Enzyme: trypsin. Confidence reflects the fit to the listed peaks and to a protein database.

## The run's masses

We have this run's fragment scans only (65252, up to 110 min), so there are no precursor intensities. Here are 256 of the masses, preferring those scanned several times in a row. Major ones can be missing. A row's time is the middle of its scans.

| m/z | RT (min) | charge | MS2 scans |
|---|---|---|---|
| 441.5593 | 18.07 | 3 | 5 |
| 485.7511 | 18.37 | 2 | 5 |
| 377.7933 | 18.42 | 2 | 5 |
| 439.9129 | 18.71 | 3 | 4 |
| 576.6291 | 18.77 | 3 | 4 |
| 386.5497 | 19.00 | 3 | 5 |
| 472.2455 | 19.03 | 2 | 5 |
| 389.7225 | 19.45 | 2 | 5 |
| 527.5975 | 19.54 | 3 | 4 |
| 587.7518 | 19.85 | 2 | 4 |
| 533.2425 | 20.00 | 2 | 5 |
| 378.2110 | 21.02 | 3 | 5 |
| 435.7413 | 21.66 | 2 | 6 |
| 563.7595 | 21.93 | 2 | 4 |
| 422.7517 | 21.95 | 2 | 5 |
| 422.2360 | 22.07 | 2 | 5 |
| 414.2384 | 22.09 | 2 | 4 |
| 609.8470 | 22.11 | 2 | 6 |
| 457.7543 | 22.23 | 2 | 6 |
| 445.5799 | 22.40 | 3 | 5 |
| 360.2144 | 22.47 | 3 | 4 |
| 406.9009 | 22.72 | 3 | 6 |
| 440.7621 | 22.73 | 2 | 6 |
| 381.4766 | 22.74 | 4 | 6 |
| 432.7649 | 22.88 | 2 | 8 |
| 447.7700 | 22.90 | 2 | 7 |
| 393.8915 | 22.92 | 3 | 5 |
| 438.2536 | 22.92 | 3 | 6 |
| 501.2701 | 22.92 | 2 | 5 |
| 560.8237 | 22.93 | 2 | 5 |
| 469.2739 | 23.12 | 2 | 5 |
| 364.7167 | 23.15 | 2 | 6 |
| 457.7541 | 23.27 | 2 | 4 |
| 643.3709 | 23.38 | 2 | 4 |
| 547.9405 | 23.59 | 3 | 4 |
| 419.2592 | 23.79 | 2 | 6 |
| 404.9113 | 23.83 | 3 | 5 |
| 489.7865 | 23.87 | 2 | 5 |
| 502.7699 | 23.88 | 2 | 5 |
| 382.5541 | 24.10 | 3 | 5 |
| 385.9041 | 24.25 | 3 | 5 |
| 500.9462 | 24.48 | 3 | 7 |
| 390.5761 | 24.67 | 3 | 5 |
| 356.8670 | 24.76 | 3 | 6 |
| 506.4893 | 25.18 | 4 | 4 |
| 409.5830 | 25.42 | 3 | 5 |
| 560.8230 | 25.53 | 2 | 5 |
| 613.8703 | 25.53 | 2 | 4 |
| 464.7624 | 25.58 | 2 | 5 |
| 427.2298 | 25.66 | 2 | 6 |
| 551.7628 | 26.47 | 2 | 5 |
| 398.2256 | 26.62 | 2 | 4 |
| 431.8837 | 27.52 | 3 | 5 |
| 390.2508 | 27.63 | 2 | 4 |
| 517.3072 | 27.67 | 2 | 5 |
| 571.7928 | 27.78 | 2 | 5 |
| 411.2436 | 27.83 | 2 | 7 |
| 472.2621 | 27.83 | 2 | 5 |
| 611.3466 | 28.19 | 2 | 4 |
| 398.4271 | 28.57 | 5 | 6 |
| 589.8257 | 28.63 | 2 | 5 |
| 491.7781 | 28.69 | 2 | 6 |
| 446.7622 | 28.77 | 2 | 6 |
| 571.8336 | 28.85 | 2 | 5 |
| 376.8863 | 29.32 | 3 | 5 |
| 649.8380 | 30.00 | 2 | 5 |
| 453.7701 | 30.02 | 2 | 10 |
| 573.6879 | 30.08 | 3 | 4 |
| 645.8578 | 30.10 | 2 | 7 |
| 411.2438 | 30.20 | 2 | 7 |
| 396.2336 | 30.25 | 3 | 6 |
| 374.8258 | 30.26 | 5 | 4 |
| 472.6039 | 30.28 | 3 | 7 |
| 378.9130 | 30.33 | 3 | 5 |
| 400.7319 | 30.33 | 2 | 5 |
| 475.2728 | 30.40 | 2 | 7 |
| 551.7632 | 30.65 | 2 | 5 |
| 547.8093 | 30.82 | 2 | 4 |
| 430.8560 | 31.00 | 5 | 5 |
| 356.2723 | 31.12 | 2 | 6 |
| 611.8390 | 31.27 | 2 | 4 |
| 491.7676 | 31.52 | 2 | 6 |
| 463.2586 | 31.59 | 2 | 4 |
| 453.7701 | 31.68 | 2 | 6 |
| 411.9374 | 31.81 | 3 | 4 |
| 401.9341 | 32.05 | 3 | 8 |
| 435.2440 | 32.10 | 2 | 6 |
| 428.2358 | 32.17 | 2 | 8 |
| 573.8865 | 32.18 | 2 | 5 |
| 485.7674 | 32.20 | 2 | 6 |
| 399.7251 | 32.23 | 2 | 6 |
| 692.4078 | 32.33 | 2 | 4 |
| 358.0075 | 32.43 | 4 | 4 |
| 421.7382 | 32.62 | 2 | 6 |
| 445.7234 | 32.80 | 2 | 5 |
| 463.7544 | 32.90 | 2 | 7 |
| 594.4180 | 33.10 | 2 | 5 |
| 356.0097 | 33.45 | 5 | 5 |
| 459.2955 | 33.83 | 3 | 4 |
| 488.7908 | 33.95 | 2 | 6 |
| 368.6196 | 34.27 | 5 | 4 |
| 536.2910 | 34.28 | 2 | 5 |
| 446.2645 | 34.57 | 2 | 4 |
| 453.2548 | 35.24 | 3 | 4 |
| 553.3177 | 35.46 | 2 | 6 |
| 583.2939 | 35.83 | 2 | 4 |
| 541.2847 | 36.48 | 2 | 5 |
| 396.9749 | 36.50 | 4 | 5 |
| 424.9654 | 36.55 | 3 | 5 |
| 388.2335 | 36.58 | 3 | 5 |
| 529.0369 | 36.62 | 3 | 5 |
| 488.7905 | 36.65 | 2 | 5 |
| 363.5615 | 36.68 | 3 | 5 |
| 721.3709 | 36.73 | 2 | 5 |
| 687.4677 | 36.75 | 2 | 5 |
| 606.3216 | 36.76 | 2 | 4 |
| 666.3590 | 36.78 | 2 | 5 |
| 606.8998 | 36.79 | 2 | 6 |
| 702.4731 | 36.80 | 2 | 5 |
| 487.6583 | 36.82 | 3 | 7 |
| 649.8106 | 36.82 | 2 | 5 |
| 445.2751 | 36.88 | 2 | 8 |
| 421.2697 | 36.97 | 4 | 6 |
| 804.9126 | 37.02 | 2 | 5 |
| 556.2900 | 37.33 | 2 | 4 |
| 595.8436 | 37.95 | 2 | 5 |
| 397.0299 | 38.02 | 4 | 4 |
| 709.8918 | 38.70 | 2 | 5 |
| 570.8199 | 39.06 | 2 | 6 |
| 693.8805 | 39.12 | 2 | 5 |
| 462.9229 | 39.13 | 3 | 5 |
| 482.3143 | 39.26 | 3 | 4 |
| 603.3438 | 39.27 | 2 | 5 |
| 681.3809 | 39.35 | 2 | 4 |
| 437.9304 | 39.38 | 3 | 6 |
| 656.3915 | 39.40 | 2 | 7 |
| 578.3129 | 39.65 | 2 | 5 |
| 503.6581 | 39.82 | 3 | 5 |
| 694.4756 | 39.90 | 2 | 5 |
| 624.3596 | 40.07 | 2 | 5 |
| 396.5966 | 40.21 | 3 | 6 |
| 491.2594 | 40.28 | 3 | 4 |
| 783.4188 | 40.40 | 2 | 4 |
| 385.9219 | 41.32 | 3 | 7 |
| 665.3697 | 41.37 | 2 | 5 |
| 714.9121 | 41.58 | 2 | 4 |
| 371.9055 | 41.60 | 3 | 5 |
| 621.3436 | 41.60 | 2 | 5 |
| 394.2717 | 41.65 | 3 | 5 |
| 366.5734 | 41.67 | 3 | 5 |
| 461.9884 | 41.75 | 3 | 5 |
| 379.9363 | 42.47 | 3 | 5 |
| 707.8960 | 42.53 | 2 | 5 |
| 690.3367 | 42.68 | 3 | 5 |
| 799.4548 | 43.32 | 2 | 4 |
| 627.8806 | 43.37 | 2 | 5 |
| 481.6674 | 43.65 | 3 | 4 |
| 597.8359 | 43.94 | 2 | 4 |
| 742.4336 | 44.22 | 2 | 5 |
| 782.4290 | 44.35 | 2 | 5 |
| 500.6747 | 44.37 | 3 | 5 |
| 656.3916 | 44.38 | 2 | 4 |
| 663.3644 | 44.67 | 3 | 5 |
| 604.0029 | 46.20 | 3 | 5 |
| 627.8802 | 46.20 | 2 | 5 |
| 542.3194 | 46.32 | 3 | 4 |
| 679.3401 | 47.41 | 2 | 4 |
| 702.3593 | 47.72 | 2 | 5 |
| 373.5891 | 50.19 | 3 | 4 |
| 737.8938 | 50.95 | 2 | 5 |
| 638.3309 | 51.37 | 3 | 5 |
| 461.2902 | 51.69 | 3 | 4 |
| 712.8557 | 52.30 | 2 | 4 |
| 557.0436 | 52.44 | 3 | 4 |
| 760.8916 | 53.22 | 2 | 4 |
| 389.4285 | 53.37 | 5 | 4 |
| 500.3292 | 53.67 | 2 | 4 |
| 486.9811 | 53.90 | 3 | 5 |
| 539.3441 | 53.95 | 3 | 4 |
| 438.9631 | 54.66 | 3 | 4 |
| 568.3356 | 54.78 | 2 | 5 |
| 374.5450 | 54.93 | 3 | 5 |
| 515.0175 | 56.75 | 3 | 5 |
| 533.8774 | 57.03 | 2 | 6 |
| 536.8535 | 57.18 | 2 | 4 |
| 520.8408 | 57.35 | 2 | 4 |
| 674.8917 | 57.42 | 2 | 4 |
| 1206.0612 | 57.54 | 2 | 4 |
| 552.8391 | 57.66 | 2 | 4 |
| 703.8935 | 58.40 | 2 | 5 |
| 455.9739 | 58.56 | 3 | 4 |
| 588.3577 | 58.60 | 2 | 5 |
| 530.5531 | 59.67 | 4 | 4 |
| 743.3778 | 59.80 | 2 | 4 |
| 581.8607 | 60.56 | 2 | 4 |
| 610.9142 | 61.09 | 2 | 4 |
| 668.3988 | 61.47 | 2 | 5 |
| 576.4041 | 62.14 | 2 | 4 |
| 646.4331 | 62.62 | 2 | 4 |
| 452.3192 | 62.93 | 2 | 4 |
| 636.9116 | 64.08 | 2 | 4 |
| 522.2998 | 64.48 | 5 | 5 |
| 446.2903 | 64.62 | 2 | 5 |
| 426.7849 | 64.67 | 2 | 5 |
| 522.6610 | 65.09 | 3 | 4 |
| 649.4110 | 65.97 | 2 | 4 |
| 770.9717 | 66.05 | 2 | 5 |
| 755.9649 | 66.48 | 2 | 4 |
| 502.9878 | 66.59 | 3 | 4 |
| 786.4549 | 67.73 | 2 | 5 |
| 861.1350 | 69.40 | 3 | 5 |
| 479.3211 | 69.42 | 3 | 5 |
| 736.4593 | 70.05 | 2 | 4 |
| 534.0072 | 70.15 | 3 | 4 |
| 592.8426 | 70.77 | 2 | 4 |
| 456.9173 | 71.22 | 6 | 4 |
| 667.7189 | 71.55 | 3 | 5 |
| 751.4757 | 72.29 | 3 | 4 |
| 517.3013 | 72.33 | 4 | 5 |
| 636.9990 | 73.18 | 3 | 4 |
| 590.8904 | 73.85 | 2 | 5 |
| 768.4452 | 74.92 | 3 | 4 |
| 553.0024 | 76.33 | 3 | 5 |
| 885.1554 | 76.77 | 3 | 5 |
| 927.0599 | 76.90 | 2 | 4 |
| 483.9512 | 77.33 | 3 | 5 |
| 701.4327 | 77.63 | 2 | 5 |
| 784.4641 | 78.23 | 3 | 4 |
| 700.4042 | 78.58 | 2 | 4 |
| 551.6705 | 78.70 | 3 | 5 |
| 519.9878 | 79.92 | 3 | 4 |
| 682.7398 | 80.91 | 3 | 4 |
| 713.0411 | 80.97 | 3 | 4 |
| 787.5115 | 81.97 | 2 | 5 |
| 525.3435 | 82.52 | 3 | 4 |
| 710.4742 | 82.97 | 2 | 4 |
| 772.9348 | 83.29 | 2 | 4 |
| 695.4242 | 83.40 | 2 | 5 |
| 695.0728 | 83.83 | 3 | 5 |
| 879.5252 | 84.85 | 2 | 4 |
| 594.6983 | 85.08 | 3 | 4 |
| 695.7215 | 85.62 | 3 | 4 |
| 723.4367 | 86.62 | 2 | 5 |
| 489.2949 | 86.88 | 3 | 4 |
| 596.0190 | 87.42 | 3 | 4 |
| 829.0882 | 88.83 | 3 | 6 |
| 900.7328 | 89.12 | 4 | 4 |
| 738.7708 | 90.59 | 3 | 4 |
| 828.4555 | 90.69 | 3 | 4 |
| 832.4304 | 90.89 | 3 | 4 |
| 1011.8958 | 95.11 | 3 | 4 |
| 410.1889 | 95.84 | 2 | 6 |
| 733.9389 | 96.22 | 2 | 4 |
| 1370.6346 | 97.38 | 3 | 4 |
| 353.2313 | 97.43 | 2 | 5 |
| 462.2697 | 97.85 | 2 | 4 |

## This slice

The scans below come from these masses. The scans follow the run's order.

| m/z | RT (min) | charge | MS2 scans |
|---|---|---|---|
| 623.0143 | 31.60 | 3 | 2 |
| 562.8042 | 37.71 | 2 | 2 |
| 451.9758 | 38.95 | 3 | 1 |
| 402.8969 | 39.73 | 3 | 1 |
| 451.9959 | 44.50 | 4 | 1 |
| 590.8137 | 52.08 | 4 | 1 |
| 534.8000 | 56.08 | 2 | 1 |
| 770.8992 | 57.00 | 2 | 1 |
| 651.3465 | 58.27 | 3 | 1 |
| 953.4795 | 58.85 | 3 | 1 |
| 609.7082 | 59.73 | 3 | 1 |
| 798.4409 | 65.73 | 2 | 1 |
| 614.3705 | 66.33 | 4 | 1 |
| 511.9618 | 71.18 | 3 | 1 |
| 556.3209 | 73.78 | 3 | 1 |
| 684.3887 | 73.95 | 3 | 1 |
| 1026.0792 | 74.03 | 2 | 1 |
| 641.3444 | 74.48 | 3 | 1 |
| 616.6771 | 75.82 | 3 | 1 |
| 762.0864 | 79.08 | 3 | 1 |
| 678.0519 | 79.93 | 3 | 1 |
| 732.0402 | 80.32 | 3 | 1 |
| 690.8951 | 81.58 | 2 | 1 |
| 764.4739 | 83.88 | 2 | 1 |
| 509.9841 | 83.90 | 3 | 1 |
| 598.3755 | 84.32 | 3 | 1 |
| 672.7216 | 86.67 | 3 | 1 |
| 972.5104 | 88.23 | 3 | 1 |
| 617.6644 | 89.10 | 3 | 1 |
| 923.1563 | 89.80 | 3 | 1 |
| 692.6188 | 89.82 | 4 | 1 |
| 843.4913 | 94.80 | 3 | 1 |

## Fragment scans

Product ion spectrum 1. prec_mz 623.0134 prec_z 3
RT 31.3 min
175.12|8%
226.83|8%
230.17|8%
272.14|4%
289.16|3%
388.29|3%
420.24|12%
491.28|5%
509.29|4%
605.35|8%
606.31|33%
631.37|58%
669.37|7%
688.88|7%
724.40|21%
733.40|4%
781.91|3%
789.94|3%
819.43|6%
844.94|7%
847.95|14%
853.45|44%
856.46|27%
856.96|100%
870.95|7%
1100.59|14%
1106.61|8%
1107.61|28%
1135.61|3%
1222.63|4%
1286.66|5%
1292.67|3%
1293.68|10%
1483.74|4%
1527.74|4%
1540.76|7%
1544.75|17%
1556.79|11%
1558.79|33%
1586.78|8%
Interpretation: (tmtpro)-DAN(deam)GNK(tmtpro)QQINR
Chance of being right: 0.99
Assignments: 631.37 y8 2+, 606.31 b3, 724.40 y10 2+, 420.24 b1, 175.12 y1, 605.35 b6 2+, 688.88 y9 2+, 669.37 b7 2+, 491.28 b2, 733.40 b8 2+, 272.14 y2-NH3, 789.94 b9 2+, 289.16 y2

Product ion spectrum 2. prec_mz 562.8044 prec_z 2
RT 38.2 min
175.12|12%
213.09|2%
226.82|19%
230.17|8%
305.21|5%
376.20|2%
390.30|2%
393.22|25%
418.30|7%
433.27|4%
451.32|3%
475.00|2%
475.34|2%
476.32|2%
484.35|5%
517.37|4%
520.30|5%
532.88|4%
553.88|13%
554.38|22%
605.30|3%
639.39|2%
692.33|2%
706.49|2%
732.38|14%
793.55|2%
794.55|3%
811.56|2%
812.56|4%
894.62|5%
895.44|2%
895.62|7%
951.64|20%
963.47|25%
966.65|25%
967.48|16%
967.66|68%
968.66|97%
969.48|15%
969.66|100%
Interpretation: (tmtpro)-QSPDFAR
Chance of being right: 0.90
Assignments: 393.22 y3, 732.38 b4, 175.12 y1, 520.30 b2, 305.21 intact tag, 433.27 b1, 605.30 y5, 376.20 y3-NH3, 692.33 y6

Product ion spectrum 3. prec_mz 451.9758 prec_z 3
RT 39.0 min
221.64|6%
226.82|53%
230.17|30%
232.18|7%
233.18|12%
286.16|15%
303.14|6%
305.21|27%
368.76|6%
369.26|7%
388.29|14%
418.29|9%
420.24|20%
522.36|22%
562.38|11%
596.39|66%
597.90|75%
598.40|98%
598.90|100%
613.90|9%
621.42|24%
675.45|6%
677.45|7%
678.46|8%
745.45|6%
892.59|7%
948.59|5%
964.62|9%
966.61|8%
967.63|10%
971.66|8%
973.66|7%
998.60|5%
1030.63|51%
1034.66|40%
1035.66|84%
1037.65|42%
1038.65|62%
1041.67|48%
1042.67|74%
Interpretation: no reliable match

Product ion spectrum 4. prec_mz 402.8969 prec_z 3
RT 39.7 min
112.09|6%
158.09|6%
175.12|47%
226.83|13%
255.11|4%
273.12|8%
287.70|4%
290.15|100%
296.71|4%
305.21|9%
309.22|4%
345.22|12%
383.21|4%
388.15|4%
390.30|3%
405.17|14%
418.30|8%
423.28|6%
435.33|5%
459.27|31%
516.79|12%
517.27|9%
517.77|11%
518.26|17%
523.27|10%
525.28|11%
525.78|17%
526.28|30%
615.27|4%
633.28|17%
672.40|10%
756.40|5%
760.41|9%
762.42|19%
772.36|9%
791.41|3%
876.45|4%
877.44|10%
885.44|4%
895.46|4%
Interpretation: (tmtpro)-LRDIDDR
Chance of being right: 0.99
Assignments: 290.15 y2, 175.12 y1, 459.27 b5 2+, 518.26 y4, 633.28 y5, 405.17 y3, 345.22 b3 2+, 516.79 b6 2+, 672.40 b3-NH3, 305.21 intact tag, 772.36 y6-NH3, 418.30 b1, 273.12 y2-NH3, 112.09 Imm-R-NH3, 158.09 y1-NH3, 615.27 y5-H2O, 388.15 y3-NH3, 287.70 b2 2+, 390.30 a1

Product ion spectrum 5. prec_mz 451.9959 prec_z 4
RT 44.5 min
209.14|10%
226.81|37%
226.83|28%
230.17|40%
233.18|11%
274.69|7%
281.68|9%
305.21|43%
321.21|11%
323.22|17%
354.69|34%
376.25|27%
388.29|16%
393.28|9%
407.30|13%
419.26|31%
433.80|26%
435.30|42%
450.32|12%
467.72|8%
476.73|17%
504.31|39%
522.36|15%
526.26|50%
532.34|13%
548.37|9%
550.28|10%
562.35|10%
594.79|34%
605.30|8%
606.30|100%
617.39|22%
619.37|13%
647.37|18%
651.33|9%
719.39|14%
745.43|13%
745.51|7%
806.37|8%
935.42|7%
Interpretation: (tmtpro)-AQIHVEDTERFR
Chance of being right: 0.99
Assignments: 526.26 y8 2+, 305.21 intact tag, 504.31 b2, 354.69 y5 2+, 594.79 y9 2+, 376.25 b1, 617.39 b3, 476.73 y7 2+, 651.33 y10 2+, 467.72 y7-H2O 2+, 806.37 y6-NH3, 935.42 y7-NH3

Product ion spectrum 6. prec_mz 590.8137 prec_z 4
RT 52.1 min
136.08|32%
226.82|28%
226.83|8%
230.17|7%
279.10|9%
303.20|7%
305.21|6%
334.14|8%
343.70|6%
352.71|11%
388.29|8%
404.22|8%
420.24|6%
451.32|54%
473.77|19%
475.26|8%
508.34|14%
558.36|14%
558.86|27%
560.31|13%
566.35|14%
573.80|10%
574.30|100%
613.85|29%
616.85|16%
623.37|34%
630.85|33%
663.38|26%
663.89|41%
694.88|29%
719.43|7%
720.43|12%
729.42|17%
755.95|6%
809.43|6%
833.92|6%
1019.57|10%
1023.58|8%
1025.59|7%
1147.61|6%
Interpretation: (tmtpro)-RQDIESNLQYDAGDK(tmtpro)
Chance of being right: 0.99
Assignments: 574.30 b7 2+, 451.32 y1, 623.37 y3, 630.85 b8 2+, 136.08 Imm-Y, 694.88 b9 2+, 473.77 b5 2+, 566.35 y2, 352.71 b3 2+, 279.10 internal YD, 305.21 intact tag, 809.43 y5, 833.92 b11 2+, 343.70 b3-H2O 2+

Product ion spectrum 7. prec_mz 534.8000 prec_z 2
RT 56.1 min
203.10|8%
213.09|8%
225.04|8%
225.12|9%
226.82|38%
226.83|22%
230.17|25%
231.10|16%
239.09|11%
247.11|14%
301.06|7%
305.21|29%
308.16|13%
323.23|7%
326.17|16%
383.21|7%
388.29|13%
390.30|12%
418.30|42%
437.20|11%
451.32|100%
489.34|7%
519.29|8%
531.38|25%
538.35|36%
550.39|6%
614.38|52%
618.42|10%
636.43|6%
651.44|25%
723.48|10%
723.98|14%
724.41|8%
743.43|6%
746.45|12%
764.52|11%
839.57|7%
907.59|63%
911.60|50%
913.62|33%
Interpretation: no peptide assigned

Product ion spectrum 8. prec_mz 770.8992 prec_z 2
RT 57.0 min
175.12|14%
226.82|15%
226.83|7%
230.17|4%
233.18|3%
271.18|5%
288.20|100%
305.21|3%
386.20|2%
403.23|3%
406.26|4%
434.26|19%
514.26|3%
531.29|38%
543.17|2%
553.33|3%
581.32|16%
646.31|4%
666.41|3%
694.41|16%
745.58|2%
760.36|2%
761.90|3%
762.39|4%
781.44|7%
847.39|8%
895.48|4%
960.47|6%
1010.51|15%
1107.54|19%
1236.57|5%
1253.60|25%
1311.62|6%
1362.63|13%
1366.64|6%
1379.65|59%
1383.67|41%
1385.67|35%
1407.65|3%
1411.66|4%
Interpretation: (tmtpro)-EFLSNDQDIR
Chance of being right: 0.99
Assignments: 288.20 y2, 531.29 y4, 1253.60 b8, 434.26 b1, 1107.54 y9, 581.32 b2, 694.41 b3, 1010.51 b6, 175.12 y1, 847.39 y7, 781.44 b4, 960.47 y8, 271.18 y2-NH3, 1236.57 b8-NH3, 895.48 b5, 406.26 a1, 762.39 p-NH3 2+, 646.31 y5, 514.26 y4-NH3, 305.21 intact tag, 761.90 p-H2O 2+, 403.23 y3, 666.41 a3, 553.33 a2, 760.36 y6, 386.20 y3-NH3

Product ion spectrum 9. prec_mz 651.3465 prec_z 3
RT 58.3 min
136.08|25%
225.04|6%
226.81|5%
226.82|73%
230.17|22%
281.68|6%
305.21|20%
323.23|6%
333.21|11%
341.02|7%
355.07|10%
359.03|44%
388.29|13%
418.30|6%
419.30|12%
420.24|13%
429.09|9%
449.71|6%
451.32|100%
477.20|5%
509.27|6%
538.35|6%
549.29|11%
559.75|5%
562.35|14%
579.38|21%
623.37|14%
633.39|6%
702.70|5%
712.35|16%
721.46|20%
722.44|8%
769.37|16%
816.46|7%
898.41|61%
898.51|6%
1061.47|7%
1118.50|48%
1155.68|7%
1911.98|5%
Interpretation: (tmtpro)-N(deam)EYGEYGLAAQK(tmtpro)
Chance of being right: 0.99
Assignments: 451.32 y1, 898.41 b5, 1118.50 b7, 136.08 Imm-Y, 579.38 y2, 721.46 y4, 305.21 intact tag, 712.35 b3, 769.37 b4, 562.35 y2-NH3, 420.24 b1, 549.29 b2, 1061.47 b6, 281.68 y2-NH3 2+, 633.39 y3-NH3

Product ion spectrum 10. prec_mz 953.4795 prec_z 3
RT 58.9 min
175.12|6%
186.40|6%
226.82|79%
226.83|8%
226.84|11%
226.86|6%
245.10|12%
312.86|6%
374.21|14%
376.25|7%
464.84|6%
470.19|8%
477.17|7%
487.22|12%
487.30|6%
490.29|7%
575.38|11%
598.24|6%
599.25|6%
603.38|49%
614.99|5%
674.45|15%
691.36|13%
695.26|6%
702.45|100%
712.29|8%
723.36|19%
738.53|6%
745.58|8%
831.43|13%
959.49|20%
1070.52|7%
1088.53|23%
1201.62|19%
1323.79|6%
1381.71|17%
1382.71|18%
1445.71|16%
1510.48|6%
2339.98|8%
Interpretation: (tmtpro)-ANLVPAGEDQNPM(ox)IEQTNEIAQR
Chance of being right: 0.99
Assignments: 702.45 b4, 603.38 b3, 1088.53 y9, 959.49 y8, 1201.62 y10, 723.36 y12 2+, 1382.71 y12-CH4SO iso1, 1381.71 y12-CH4SO, 1445.71 y12, 674.45 a4, 374.21 y3, 831.43 y7, 691.36 y12-CH4SO 2+, 487.22 internal PM(ox)IE, 245.10 internal PM(ox), 575.38 a3, 470.19 internal PAGED, 490.29 b2, 376.25 b1, 1070.52 y9-H2O, 487.30 y4, 175.12 y1, 598.24 internal PAGEDQ

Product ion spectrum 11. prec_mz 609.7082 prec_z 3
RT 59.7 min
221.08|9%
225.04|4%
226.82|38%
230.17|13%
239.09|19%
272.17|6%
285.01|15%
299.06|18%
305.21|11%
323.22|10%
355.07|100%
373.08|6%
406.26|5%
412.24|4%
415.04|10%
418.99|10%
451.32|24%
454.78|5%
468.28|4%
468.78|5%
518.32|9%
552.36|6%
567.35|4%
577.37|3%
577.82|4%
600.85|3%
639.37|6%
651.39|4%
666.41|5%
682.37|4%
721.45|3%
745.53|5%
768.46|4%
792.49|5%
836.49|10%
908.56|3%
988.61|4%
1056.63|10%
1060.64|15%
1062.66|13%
Interpretation: (tmtpro)-RAFSGIVAGNVK(tmtpro)
Chance of being right: 0.90
Assignments: 451.32 y1, 305.21 intact tag, 518.32 b7 2+, 639.37 b10 2+, 468.78 b6 2+, 792.49 y5, 412.24 b5 2+, 721.45 y4

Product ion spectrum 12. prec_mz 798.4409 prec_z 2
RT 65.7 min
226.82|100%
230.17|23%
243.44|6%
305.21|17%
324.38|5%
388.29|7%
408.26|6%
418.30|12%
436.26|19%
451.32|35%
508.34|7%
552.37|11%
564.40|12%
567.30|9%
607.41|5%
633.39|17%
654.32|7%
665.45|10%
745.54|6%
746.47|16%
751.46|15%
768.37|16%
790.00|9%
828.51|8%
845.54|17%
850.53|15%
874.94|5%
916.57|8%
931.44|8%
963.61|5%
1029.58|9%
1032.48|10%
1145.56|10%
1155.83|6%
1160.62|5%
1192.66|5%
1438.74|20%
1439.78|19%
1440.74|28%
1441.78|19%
Interpretation: (tmtpro)-MMSNYTLK(tmtpro)
Chance of being right: 0.99
Assignments: 451.32 y1, 436.26 b1, 305.21 intact tag, 768.37 b4, 564.40 y2, 1145.56 b7, 665.45 y3, 1032.48 b6, 567.30 b2, 1029.58 y6, 828.51 y4, 931.44 b5, 654.32 b3, 408.26 a1, 1160.62 y7

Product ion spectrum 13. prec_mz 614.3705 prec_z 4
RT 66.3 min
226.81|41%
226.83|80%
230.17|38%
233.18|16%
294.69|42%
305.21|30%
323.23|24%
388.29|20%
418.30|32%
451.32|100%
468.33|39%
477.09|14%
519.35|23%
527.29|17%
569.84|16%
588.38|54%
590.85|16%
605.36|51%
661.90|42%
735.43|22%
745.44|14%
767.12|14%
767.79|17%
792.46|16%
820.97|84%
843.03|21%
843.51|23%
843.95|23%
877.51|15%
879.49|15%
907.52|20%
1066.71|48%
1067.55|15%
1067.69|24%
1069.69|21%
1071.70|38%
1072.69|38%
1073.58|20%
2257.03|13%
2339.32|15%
Interpretation: (tmtpro)-QK(tmtpro)ESGAIFNGIIHK(tmtpro)
Chance of being right: 0.99
Assignments: 451.32 y1, 820.97 b10 2+, 588.38 y2, 605.36 b6 2+, 661.90 b7 2+, 294.69 y2 2+, 305.21 intact tag, 735.43 b8 2+, 792.46 b9 2+, 569.84 b5 2+, 877.51 b11 2+

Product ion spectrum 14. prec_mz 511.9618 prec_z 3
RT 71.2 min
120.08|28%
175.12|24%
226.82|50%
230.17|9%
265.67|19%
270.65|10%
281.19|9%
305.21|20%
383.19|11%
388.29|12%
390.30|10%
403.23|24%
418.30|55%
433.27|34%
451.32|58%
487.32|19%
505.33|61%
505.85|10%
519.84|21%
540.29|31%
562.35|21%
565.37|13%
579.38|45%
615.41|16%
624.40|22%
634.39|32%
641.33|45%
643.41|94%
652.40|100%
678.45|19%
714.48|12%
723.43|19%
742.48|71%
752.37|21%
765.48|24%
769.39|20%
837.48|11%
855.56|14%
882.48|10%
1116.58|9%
Interpretation: (tmtpro)-LSFLQTHLDR
Chance of being right: 0.99
Assignments: 652.40 b3, 505.33 b2, 418.30 b1, 641.33 y5, 634.39 b3-H2O, 540.29 y4, 120.08 Imm-F, 175.12 y1, 765.48 b4, 403.23 y3, 624.40 a3, 752.37 y6-NH3, 769.39 y6, 305.21 intact tag, 487.32 b2-H2O, 270.65 y4 2+, 390.30 a1, 882.48 y7, 1116.58 y9
Probable co-eluting peptide: (tmtpro)-AGPLVIVQK(tmtpro), 3+, precursor 511.67. Ions: 433.27 b2, 451.32 y1, 579.38 y2, 643.41 b4, 678.45 y3, 742.48 b5, 855.56 b6

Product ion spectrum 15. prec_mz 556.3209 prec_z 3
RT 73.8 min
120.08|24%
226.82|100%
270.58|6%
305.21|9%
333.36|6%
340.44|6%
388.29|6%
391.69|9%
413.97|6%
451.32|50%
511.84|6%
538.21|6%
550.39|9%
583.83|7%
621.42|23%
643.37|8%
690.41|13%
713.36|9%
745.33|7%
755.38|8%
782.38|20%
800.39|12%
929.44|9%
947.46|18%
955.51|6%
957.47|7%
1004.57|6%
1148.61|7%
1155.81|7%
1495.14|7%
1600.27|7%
Interpretation: (tmtpro)-GMGYSFVAVK(tmtpro)
Chance of being right: 0.99
Assignments: 451.32 y1, 120.08 Imm-F, 621.42 y3, 782.38 b5-H2O, 947.46 b6, 800.39 b5, 550.39 y2, 713.36 b4, 305.21 intact tag, 929.44 b6-H2O

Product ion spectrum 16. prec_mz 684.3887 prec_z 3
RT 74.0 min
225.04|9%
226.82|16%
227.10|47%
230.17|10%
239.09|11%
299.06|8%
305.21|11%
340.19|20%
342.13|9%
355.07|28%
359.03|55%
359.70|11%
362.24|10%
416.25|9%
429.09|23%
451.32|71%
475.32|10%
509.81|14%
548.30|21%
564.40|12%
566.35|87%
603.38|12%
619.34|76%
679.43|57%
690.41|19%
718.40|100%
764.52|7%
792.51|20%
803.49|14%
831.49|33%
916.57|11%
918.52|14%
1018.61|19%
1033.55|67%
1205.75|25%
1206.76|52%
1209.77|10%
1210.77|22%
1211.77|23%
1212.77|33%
Interpretation: (tmtpro)-GGEAVLSDPELLDK(tmtpro)
Chance of being right: 0.99
Assignments: 718.40 b5, 566.35 y2, 619.34 b4, 451.32 y1, 1033.55 b8, 679.43 y3, 227.10 internal PE, 831.49 b6, 548.30 b3, 792.51 y4, 340.19 internal PEL, 1018.61 y6, 918.52 b7, 509.81 y6 2+, 305.21 intact tag, 362.24 b1, 342.13 internal DPE
Probable co-eluting peptide: (tmtpro)-GIQSLLK(tmtpro), 2+, precursor 683.95. Ions: 475.32 b2, 564.40 y2, 603.38 b3, 690.41 b4, 764.52 y4, 803.49 b5, 916.57 b6

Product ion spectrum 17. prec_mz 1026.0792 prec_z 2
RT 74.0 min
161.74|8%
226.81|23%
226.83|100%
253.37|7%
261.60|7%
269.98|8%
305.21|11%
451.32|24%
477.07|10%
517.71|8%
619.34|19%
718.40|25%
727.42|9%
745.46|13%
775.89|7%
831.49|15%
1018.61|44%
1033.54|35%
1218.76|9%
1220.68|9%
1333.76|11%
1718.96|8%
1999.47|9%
The same neutral mass as scan 16, at another charge and at about the same time. The peaks in common include that scan's b4, b5, b6, b8, y1 and y6.
Interpretation: (tmtpro)-GGEAVLSDPELLDK(tmtpro)
Chance of being right: 0.90
Assignments: 1018.61 y6, 1033.54 b8, 718.40 b5, 451.32 y1, 619.34 b4, 831.49 b6, 1333.76 y9, 305.21 intact tag, 1220.68 y8

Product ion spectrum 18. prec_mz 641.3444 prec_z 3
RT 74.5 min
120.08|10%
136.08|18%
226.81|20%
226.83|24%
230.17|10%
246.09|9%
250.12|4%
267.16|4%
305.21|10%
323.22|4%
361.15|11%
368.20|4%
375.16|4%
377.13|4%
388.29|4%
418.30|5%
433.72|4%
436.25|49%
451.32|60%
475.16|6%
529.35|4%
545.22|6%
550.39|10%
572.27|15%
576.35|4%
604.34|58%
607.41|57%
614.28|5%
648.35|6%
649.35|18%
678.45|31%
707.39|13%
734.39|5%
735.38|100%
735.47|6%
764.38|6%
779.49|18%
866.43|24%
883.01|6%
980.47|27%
Interpretation: (tmtpro)-MPAMMNYTAGVK(tmtpro)
Chance of being right: 0.99
Assignments: 735.38 b4, 451.32 y1, 604.34 b3, 607.41 y3, 436.25 b1, 678.45 y4, 980.47 b6, 866.43 b5, 136.08 Imm-Y, 779.49 y5, 707.39 a4, 550.39 y2, 305.21 intact tag, 246.09 internal MN, 545.22 internal PAMMN, 576.35 a3, 377.13 internal MMN

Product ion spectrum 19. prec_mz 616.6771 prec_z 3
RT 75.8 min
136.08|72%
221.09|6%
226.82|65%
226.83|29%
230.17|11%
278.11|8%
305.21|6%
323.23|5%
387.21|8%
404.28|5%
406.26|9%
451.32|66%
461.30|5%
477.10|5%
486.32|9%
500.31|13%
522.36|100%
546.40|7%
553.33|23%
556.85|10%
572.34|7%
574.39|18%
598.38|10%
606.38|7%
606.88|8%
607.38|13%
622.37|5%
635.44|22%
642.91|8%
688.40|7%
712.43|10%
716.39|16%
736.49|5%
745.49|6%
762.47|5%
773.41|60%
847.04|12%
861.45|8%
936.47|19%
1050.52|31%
Interpretation: (tmtpro)-TFYGYNYLAK(tmtpro)
Chance of being right: 0.99
Assignments: 522.36 y2, 136.08 Imm-Y, 451.32 y1, 773.41 b4, 1050.52 b6, 553.33 b2, 635.44 y3, 936.47 b5, 716.39 b3, 406.26 b1, 278.11 internal YN, 688.40 a3, 221.09 internal YG, 305.21 intact tag

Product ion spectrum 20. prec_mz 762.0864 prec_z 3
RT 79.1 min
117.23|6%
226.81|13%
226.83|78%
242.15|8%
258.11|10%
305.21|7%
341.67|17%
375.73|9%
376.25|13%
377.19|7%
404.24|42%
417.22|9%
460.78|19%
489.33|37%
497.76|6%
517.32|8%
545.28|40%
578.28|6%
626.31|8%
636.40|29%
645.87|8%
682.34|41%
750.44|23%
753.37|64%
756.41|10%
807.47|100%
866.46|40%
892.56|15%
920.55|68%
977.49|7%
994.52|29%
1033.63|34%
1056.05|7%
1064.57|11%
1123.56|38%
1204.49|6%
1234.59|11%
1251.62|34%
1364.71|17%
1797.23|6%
Interpretation: (tmtpro)-ALFNGLLQEQLAHQNQR
Chance of being right: 0.99
Assignments: 807.47 b5, 920.55 b6, 753.37 y6, 682.34 y5, 545.28 y4, 866.46 y7, 1123.56 y9, 489.33 b2, 1033.63 b7, 1251.62 y10, 994.52 y8, 636.40 b3, 750.44 b4, 1364.71 y11, 341.67 y5 2+, 892.56 a6, 376.25 b1, 1234.59 y10-NH3, 258.11 internal QE, 756.41 p-NH3 3+, 417.22 y3, 242.15 internal LQ, 626.31 y10 2+, 377.19 y6 2+, 977.49 y8-NH3, 305.21 intact tag, 497.76 y8 2+

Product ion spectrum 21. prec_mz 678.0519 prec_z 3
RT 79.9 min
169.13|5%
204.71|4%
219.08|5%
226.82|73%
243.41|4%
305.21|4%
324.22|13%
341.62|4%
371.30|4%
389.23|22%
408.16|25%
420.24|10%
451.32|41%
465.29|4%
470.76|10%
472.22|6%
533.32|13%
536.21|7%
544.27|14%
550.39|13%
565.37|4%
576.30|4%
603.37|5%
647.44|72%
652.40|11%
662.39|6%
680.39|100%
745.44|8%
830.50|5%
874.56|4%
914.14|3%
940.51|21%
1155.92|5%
Interpretation: (tmtpro)-DLFPYM(ox)AGAVPVK(tmtpro)
Chance of being right: 0.99
Assignments: 680.39 b3, 647.44 y3, 451.32 y1, 408.16 internal PYM(ox), 940.51 b5, 324.22 y3 2+, 533.32 b2, 550.39 y2, 652.40 a3, 420.24 b1, 536.21 internal PYM(ox)AG, 219.08 internal M(ox)A, 305.21 intact tag, 874.56 y6

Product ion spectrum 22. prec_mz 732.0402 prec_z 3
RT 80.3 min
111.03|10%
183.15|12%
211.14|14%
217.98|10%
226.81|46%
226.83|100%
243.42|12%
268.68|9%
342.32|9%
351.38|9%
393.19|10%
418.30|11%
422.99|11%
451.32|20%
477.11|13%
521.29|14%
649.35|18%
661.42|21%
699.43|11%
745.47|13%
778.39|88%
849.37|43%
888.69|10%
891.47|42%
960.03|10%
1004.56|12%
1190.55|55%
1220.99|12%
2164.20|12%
Interpretation: (tmtpro)-SEQEIIPLMPTEEMSR
Chance of being right: 0.70
Other contenders: (tmtpro)-SEQELIPIMPTEEMSR, probability 0.20
Assignments (top candidate): 778.39 b4, 1190.55 y10, 849.37 y7, 891.47 b5, 649.35 b3, 521.29 b2, 211.14 internal IP, 1004.56 b6, 183.15 internal IP-CO, 393.19 y3

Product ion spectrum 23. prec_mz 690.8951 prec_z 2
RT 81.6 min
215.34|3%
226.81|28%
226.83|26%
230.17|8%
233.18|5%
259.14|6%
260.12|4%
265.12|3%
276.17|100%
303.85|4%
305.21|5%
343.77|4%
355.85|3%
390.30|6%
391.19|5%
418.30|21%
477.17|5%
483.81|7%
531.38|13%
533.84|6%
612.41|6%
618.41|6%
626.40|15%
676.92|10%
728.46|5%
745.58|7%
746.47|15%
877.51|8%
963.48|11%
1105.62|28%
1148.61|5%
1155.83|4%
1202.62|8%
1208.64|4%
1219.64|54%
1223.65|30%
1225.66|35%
Interpretation: (tmtpro)-LLSQMLDTR
Chance of being right: 0.99
Assignments: 276.17 y2, 1105.62 b7, 418.30 b1, 746.47 b4, 531.38 b2, 963.48 y8, 877.51 b5, 390.30 a1, 259.14 y2-NH3, 618.41 b3, 728.46 b4-H2O, 391.19 y3, 305.21 intact tag

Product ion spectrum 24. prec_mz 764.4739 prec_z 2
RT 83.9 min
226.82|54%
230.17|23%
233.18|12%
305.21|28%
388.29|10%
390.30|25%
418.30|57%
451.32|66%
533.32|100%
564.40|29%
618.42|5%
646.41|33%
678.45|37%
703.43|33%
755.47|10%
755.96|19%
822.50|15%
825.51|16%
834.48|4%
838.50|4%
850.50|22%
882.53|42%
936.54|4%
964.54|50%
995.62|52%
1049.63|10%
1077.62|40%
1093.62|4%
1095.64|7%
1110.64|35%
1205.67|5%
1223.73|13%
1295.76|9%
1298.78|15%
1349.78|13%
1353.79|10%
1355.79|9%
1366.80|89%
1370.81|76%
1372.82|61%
Interpretation: (tmtpro)-IDLGFNLK(tmtpro)
Chance of being right: 0.99
Assignments: 533.32 b2, 451.32 y1, 418.30 b1, 995.62 y6, 964.54 b6, 882.53 y5, 1077.62 b7, 678.45 y3, 1110.64 y7, 646.41 b3, 703.43 b4, 564.40 y2, 305.21 intact tag, 390.30 a1, 850.50 b5, 755.96 p-NH3 2+, 825.51 y4, 822.50 a5, 755.47 p-H2O 2+, 1049.63 a7, 618.42 a3, 936.54 a6, 1093.62 y7-NH3

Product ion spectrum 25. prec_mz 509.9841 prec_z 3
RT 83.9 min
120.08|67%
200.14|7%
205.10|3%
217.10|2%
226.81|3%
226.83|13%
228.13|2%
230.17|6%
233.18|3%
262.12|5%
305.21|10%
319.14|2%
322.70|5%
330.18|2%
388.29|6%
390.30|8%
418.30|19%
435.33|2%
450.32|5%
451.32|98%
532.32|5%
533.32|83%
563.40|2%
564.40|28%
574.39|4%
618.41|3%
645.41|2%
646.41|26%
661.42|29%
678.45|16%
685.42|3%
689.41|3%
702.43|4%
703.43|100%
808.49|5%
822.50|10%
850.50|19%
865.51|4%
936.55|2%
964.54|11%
The same neutral mass as scan 24, at another charge and at about the same time. Shared peaks include that scan's b2, b3, b4, b5, b6, y1, y2 and y3.
Interpretation: (tmtpro)-IDLGFNLK(tmtpro)
Chance of being right: 0.99
Assignments: 703.43 b4, 451.32 y1, 533.32 b2, 120.08 Imm-F, 661.42 y3-NH3, 564.40 y2, 646.41 b3, 850.50 b5, 418.30 b1, 678.45 y3, 964.54 b6, 822.50 a5, 305.21 intact tag, 390.30 a1, 200.14 internal NL-CO, 262.12 internal FN, 808.49 y4-NH3, 865.51 y5-NH3, 618.41 a3, 685.42 b4-H2O, 205.10 internal GF, 936.55 a6, 228.13 internal NL, 319.14 internal GFN

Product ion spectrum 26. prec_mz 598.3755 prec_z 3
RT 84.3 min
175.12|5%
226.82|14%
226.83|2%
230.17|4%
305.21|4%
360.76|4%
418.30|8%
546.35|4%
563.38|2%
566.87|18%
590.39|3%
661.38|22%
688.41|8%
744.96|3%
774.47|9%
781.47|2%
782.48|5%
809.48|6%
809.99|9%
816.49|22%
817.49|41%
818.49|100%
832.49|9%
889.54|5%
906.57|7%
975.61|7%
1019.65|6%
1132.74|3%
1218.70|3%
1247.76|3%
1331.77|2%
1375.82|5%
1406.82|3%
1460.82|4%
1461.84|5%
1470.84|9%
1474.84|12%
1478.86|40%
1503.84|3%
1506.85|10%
Interpretation: (tmtpro)-LQDIIGELK(tmtpro)R
Chance of being right: 0.99
Assignments: 661.38 b3, 566.87 y7 2+, 774.47 b4, 418.30 b1, 688.41 y9 2+, 906.57 y5, 1019.65 y6, 1375.82 y9, 889.54 y5-NH3, 175.12 y1, 360.76 y3 2+, 546.35 b2, 305.21 intact tag, 1247.76 y8, 1132.74 y7, 590.39 y2-NH3

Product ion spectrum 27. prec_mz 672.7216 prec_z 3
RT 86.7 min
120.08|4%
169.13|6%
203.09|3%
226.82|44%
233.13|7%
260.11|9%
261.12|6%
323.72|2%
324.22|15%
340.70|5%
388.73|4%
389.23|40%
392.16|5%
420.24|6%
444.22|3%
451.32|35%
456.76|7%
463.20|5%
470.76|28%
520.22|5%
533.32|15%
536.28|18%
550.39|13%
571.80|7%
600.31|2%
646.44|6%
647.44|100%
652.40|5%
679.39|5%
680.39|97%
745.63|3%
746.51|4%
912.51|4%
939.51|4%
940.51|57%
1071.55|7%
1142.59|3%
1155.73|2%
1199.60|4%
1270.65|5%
Compared with scan 21, this peptide measures about 15.99 Da lighter. The peaks in common include scan 21's b1, b2, b3, b5, y1, y2, y3 and y3 2+.
Interpretation: (tmtpro)-DLFPYMAGAVPVK(tmtpro)
Chance of being right: 0.99
Assignments: 647.44 y3, 680.39 b3, 940.51 b5, 451.32 y1, 533.32 b2, 324.22 y3 2+, 550.39 y2, 260.11 internal MAG, 1071.55 b6, 233.13 internal PY-CO, 420.24 b1, 261.12 internal PY, 392.16 internal PYM, 1270.65 b9, 520.22 internal PYMAG, 652.40 a3, 463.20 internal PYMA, 912.51 a5, 746.51 y4, 120.08 Imm-F, 1199.60 b8, 203.09 internal MA, 1142.59 b7

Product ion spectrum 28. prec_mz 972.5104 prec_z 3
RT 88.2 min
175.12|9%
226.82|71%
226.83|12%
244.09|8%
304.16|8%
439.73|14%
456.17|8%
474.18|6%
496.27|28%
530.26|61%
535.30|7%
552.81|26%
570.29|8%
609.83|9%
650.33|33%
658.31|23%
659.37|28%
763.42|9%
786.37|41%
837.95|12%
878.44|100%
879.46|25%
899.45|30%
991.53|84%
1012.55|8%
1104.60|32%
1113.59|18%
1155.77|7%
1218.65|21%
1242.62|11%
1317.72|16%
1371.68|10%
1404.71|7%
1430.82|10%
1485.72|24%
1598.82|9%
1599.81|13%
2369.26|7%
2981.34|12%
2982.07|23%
Interpretation: (tmtpro)-TEDIDLINVINEETLLQQPEER
Chance of being right: 0.99
Assignments: 878.44 b5, 991.53 b6, 530.26 y4, 786.37 y6, 650.33 b3, 1104.60 b7, 899.45 y7, 1485.72 y12, 658.31 y5, 1218.65 b8, 1113.59 y9, 1317.72 b9, 1599.81 y13 iso1, 1242.62 y10, 1371.68 y11, 1430.82 b10, 763.42 b4, 175.12 y1, 1598.82 y13, 304.16 y2, 244.09 internal NE, 1012.55 y8, 535.30 b2, 2369.26 b18-NH3, 474.18 internal NEET

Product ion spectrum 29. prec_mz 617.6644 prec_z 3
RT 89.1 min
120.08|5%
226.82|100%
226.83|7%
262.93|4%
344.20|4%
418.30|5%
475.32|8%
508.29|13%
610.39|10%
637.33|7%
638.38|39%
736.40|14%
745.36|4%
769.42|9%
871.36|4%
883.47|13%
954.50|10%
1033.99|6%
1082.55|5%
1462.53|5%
Interpretation: (tmtpro)-LGYMQAFVEYGIR
Chance of being right: 0.99
Assignments: 638.38 b3, 736.40 y6, 883.47 y7, 508.29 y4, 954.50 y8, 610.39 a3, 769.42 b4, 475.32 b2, 637.33 y5, 1082.55 y9, 418.30 b1, 120.08 Imm-F

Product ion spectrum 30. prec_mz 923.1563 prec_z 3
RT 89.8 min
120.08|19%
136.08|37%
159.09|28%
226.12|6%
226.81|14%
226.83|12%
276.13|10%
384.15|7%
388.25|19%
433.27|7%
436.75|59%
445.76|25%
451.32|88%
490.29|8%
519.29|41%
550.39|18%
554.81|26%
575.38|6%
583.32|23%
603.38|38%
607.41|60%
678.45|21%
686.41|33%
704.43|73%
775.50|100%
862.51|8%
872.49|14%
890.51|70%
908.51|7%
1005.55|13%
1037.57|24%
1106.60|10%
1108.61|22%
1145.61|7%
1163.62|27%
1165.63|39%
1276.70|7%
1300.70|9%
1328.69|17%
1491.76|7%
Interpretation: (tmtpro)-GAGLTWFAGYYLGTDDPAGVK(tmtpro)
Chance of being right: 0.99
Assignments: 775.50 y5, 451.32 y1, 704.43 b5, 890.51 b6, 607.41 y3, 1165.63 b9, 603.38 b4, 136.08 Imm-Y, 686.41 b5-H2O, 159.09 Imm-W, 1163.62 y9, 1037.57 b7, 1108.61 b8, 678.45 y4, 388.25 y5 2+, 120.08 Imm-F, 550.39 y2, 1328.69 b10, 872.49 b6-H2O, 1005.55 y7, 276.13 internal FAG, 1106.60 y8, 1300.70 a10, 862.51 a6, 490.29 b3, 433.27 b2, 1276.70 y10, 384.15 internal GYY, 1491.76 b11, 1145.61 y9-H2O, 226.12 internal PAG, 575.38 a4

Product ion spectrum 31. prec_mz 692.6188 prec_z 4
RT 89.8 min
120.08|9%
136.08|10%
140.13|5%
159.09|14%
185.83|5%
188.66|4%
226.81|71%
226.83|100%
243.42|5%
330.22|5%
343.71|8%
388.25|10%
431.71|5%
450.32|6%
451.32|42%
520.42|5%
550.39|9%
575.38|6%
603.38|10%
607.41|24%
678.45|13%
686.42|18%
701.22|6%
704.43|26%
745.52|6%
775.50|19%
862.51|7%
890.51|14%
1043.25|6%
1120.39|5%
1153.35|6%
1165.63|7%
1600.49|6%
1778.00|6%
The same neutral mass as scan 30, at another charge and at about the same time. Shared peaks include that scan's b6, b9, y1, y2, y3, y4, y5 and y5 2+.
Interpretation: (tmtpro)-GAGLTWFAGYYLGTDDPAGVK(tmtpro)
Chance of being right: 0.90
Assignments: 451.32 y1, 704.43 b5, 607.41 y3, 775.50 y5, 686.42 b5-H2O, 890.51 b6, 159.09 Imm-W, 678.45 y4, 603.38 b4, 136.08 Imm-Y, 388.25 y5 2+, 550.39 y2, 120.08 Imm-F, 862.51 a6, 1165.63 b9, 575.38 a4

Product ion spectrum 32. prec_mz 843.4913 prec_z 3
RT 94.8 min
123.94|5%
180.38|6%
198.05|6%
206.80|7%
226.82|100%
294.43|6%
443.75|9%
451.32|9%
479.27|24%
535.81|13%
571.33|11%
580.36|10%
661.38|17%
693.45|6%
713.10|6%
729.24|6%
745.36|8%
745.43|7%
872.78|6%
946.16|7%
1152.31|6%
Interpretation: (tmtpro)-AVADPQALAFLTGYLIEK(tmtpro)
Chance of being right: 0.60
Other contenders: none of these, probability 0.40
Assignments: 661.38 b4, 580.36 y2, 451.32 y1, 693.45 y3

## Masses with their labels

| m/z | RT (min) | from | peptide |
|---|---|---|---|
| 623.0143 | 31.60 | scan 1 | (tmtpro)-DAN(deam)GNK(tmtpro)QQINR |
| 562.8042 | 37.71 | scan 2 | (tmtpro)-QSPDFAR |
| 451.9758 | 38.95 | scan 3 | unlabelled |
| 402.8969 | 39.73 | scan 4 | (tmtpro)-LRDIDDR |
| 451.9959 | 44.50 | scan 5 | (tmtpro)-AQIHVEDTERFR |
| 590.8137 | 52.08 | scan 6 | (tmtpro)-RQDIESNLQYDAGDK(tmtpro) |
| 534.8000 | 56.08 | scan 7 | unlabelled |
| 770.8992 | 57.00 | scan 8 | (tmtpro)-EFLSNDQDIR |
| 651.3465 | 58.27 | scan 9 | (tmtpro)-N(deam)EYGEYGLAAQK(tmtpro) |
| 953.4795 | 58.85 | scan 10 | (tmtpro)-ANLVPAGEDQNPM(ox)IEQTNEIAQR |
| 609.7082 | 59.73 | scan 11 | (tmtpro)-RAFSGIVAGNVK(tmtpro) |
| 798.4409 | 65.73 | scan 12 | (tmtpro)-MMSNYTLK(tmtpro) |
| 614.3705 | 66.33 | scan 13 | (tmtpro)-QK(tmtpro)ESGAIFNGIIHK(tmtpro) |
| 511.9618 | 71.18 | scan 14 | (tmtpro)-LSFLQTHLDR |
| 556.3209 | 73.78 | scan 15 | (tmtpro)-GMGYSFVAVK(tmtpro) |
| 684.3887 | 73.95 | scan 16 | (tmtpro)-GGEAVLSDPELLDK(tmtpro) |
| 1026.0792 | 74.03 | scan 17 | (tmtpro)-GGEAVLSDPELLDK(tmtpro) |
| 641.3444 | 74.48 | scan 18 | (tmtpro)-MPAMMNYTAGVK(tmtpro) |
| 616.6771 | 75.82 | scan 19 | (tmtpro)-TFYGYNYLAK(tmtpro) |
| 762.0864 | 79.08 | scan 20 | (tmtpro)-ALFNGLLQEQLAHQNQR |
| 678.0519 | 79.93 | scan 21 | (tmtpro)-DLFPYM(ox)AGAVPVK(tmtpro) |
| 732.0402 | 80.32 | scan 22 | (tmtpro)-SEQEIIPLMPTEEMSR (I or L uncertain) |
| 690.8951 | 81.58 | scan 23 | (tmtpro)-LLSQMLDTR |
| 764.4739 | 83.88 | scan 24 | (tmtpro)-IDLGFNLK(tmtpro) |
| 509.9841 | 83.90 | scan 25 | (tmtpro)-IDLGFNLK(tmtpro) |
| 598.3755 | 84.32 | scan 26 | (tmtpro)-LQDIIGELK(tmtpro)R |
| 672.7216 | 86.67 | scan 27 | (tmtpro)-DLFPYMAGAVPVK(tmtpro) |
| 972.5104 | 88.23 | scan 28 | (tmtpro)-TEDIDLINVINEETLLQQPEER |
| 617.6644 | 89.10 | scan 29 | (tmtpro)-LGYMQAFVEYGIR |
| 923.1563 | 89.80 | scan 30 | (tmtpro)-GAGLTWFAGYYLGTDDPAGVK(tmtpro) |
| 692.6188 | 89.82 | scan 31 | (tmtpro)-GAGLTWFAGYYLGTDDPAGVK(tmtpro) |
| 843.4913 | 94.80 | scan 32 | (tmtpro)-AVADPQALAFLTGYLIEK(tmtpro) (uncertain) |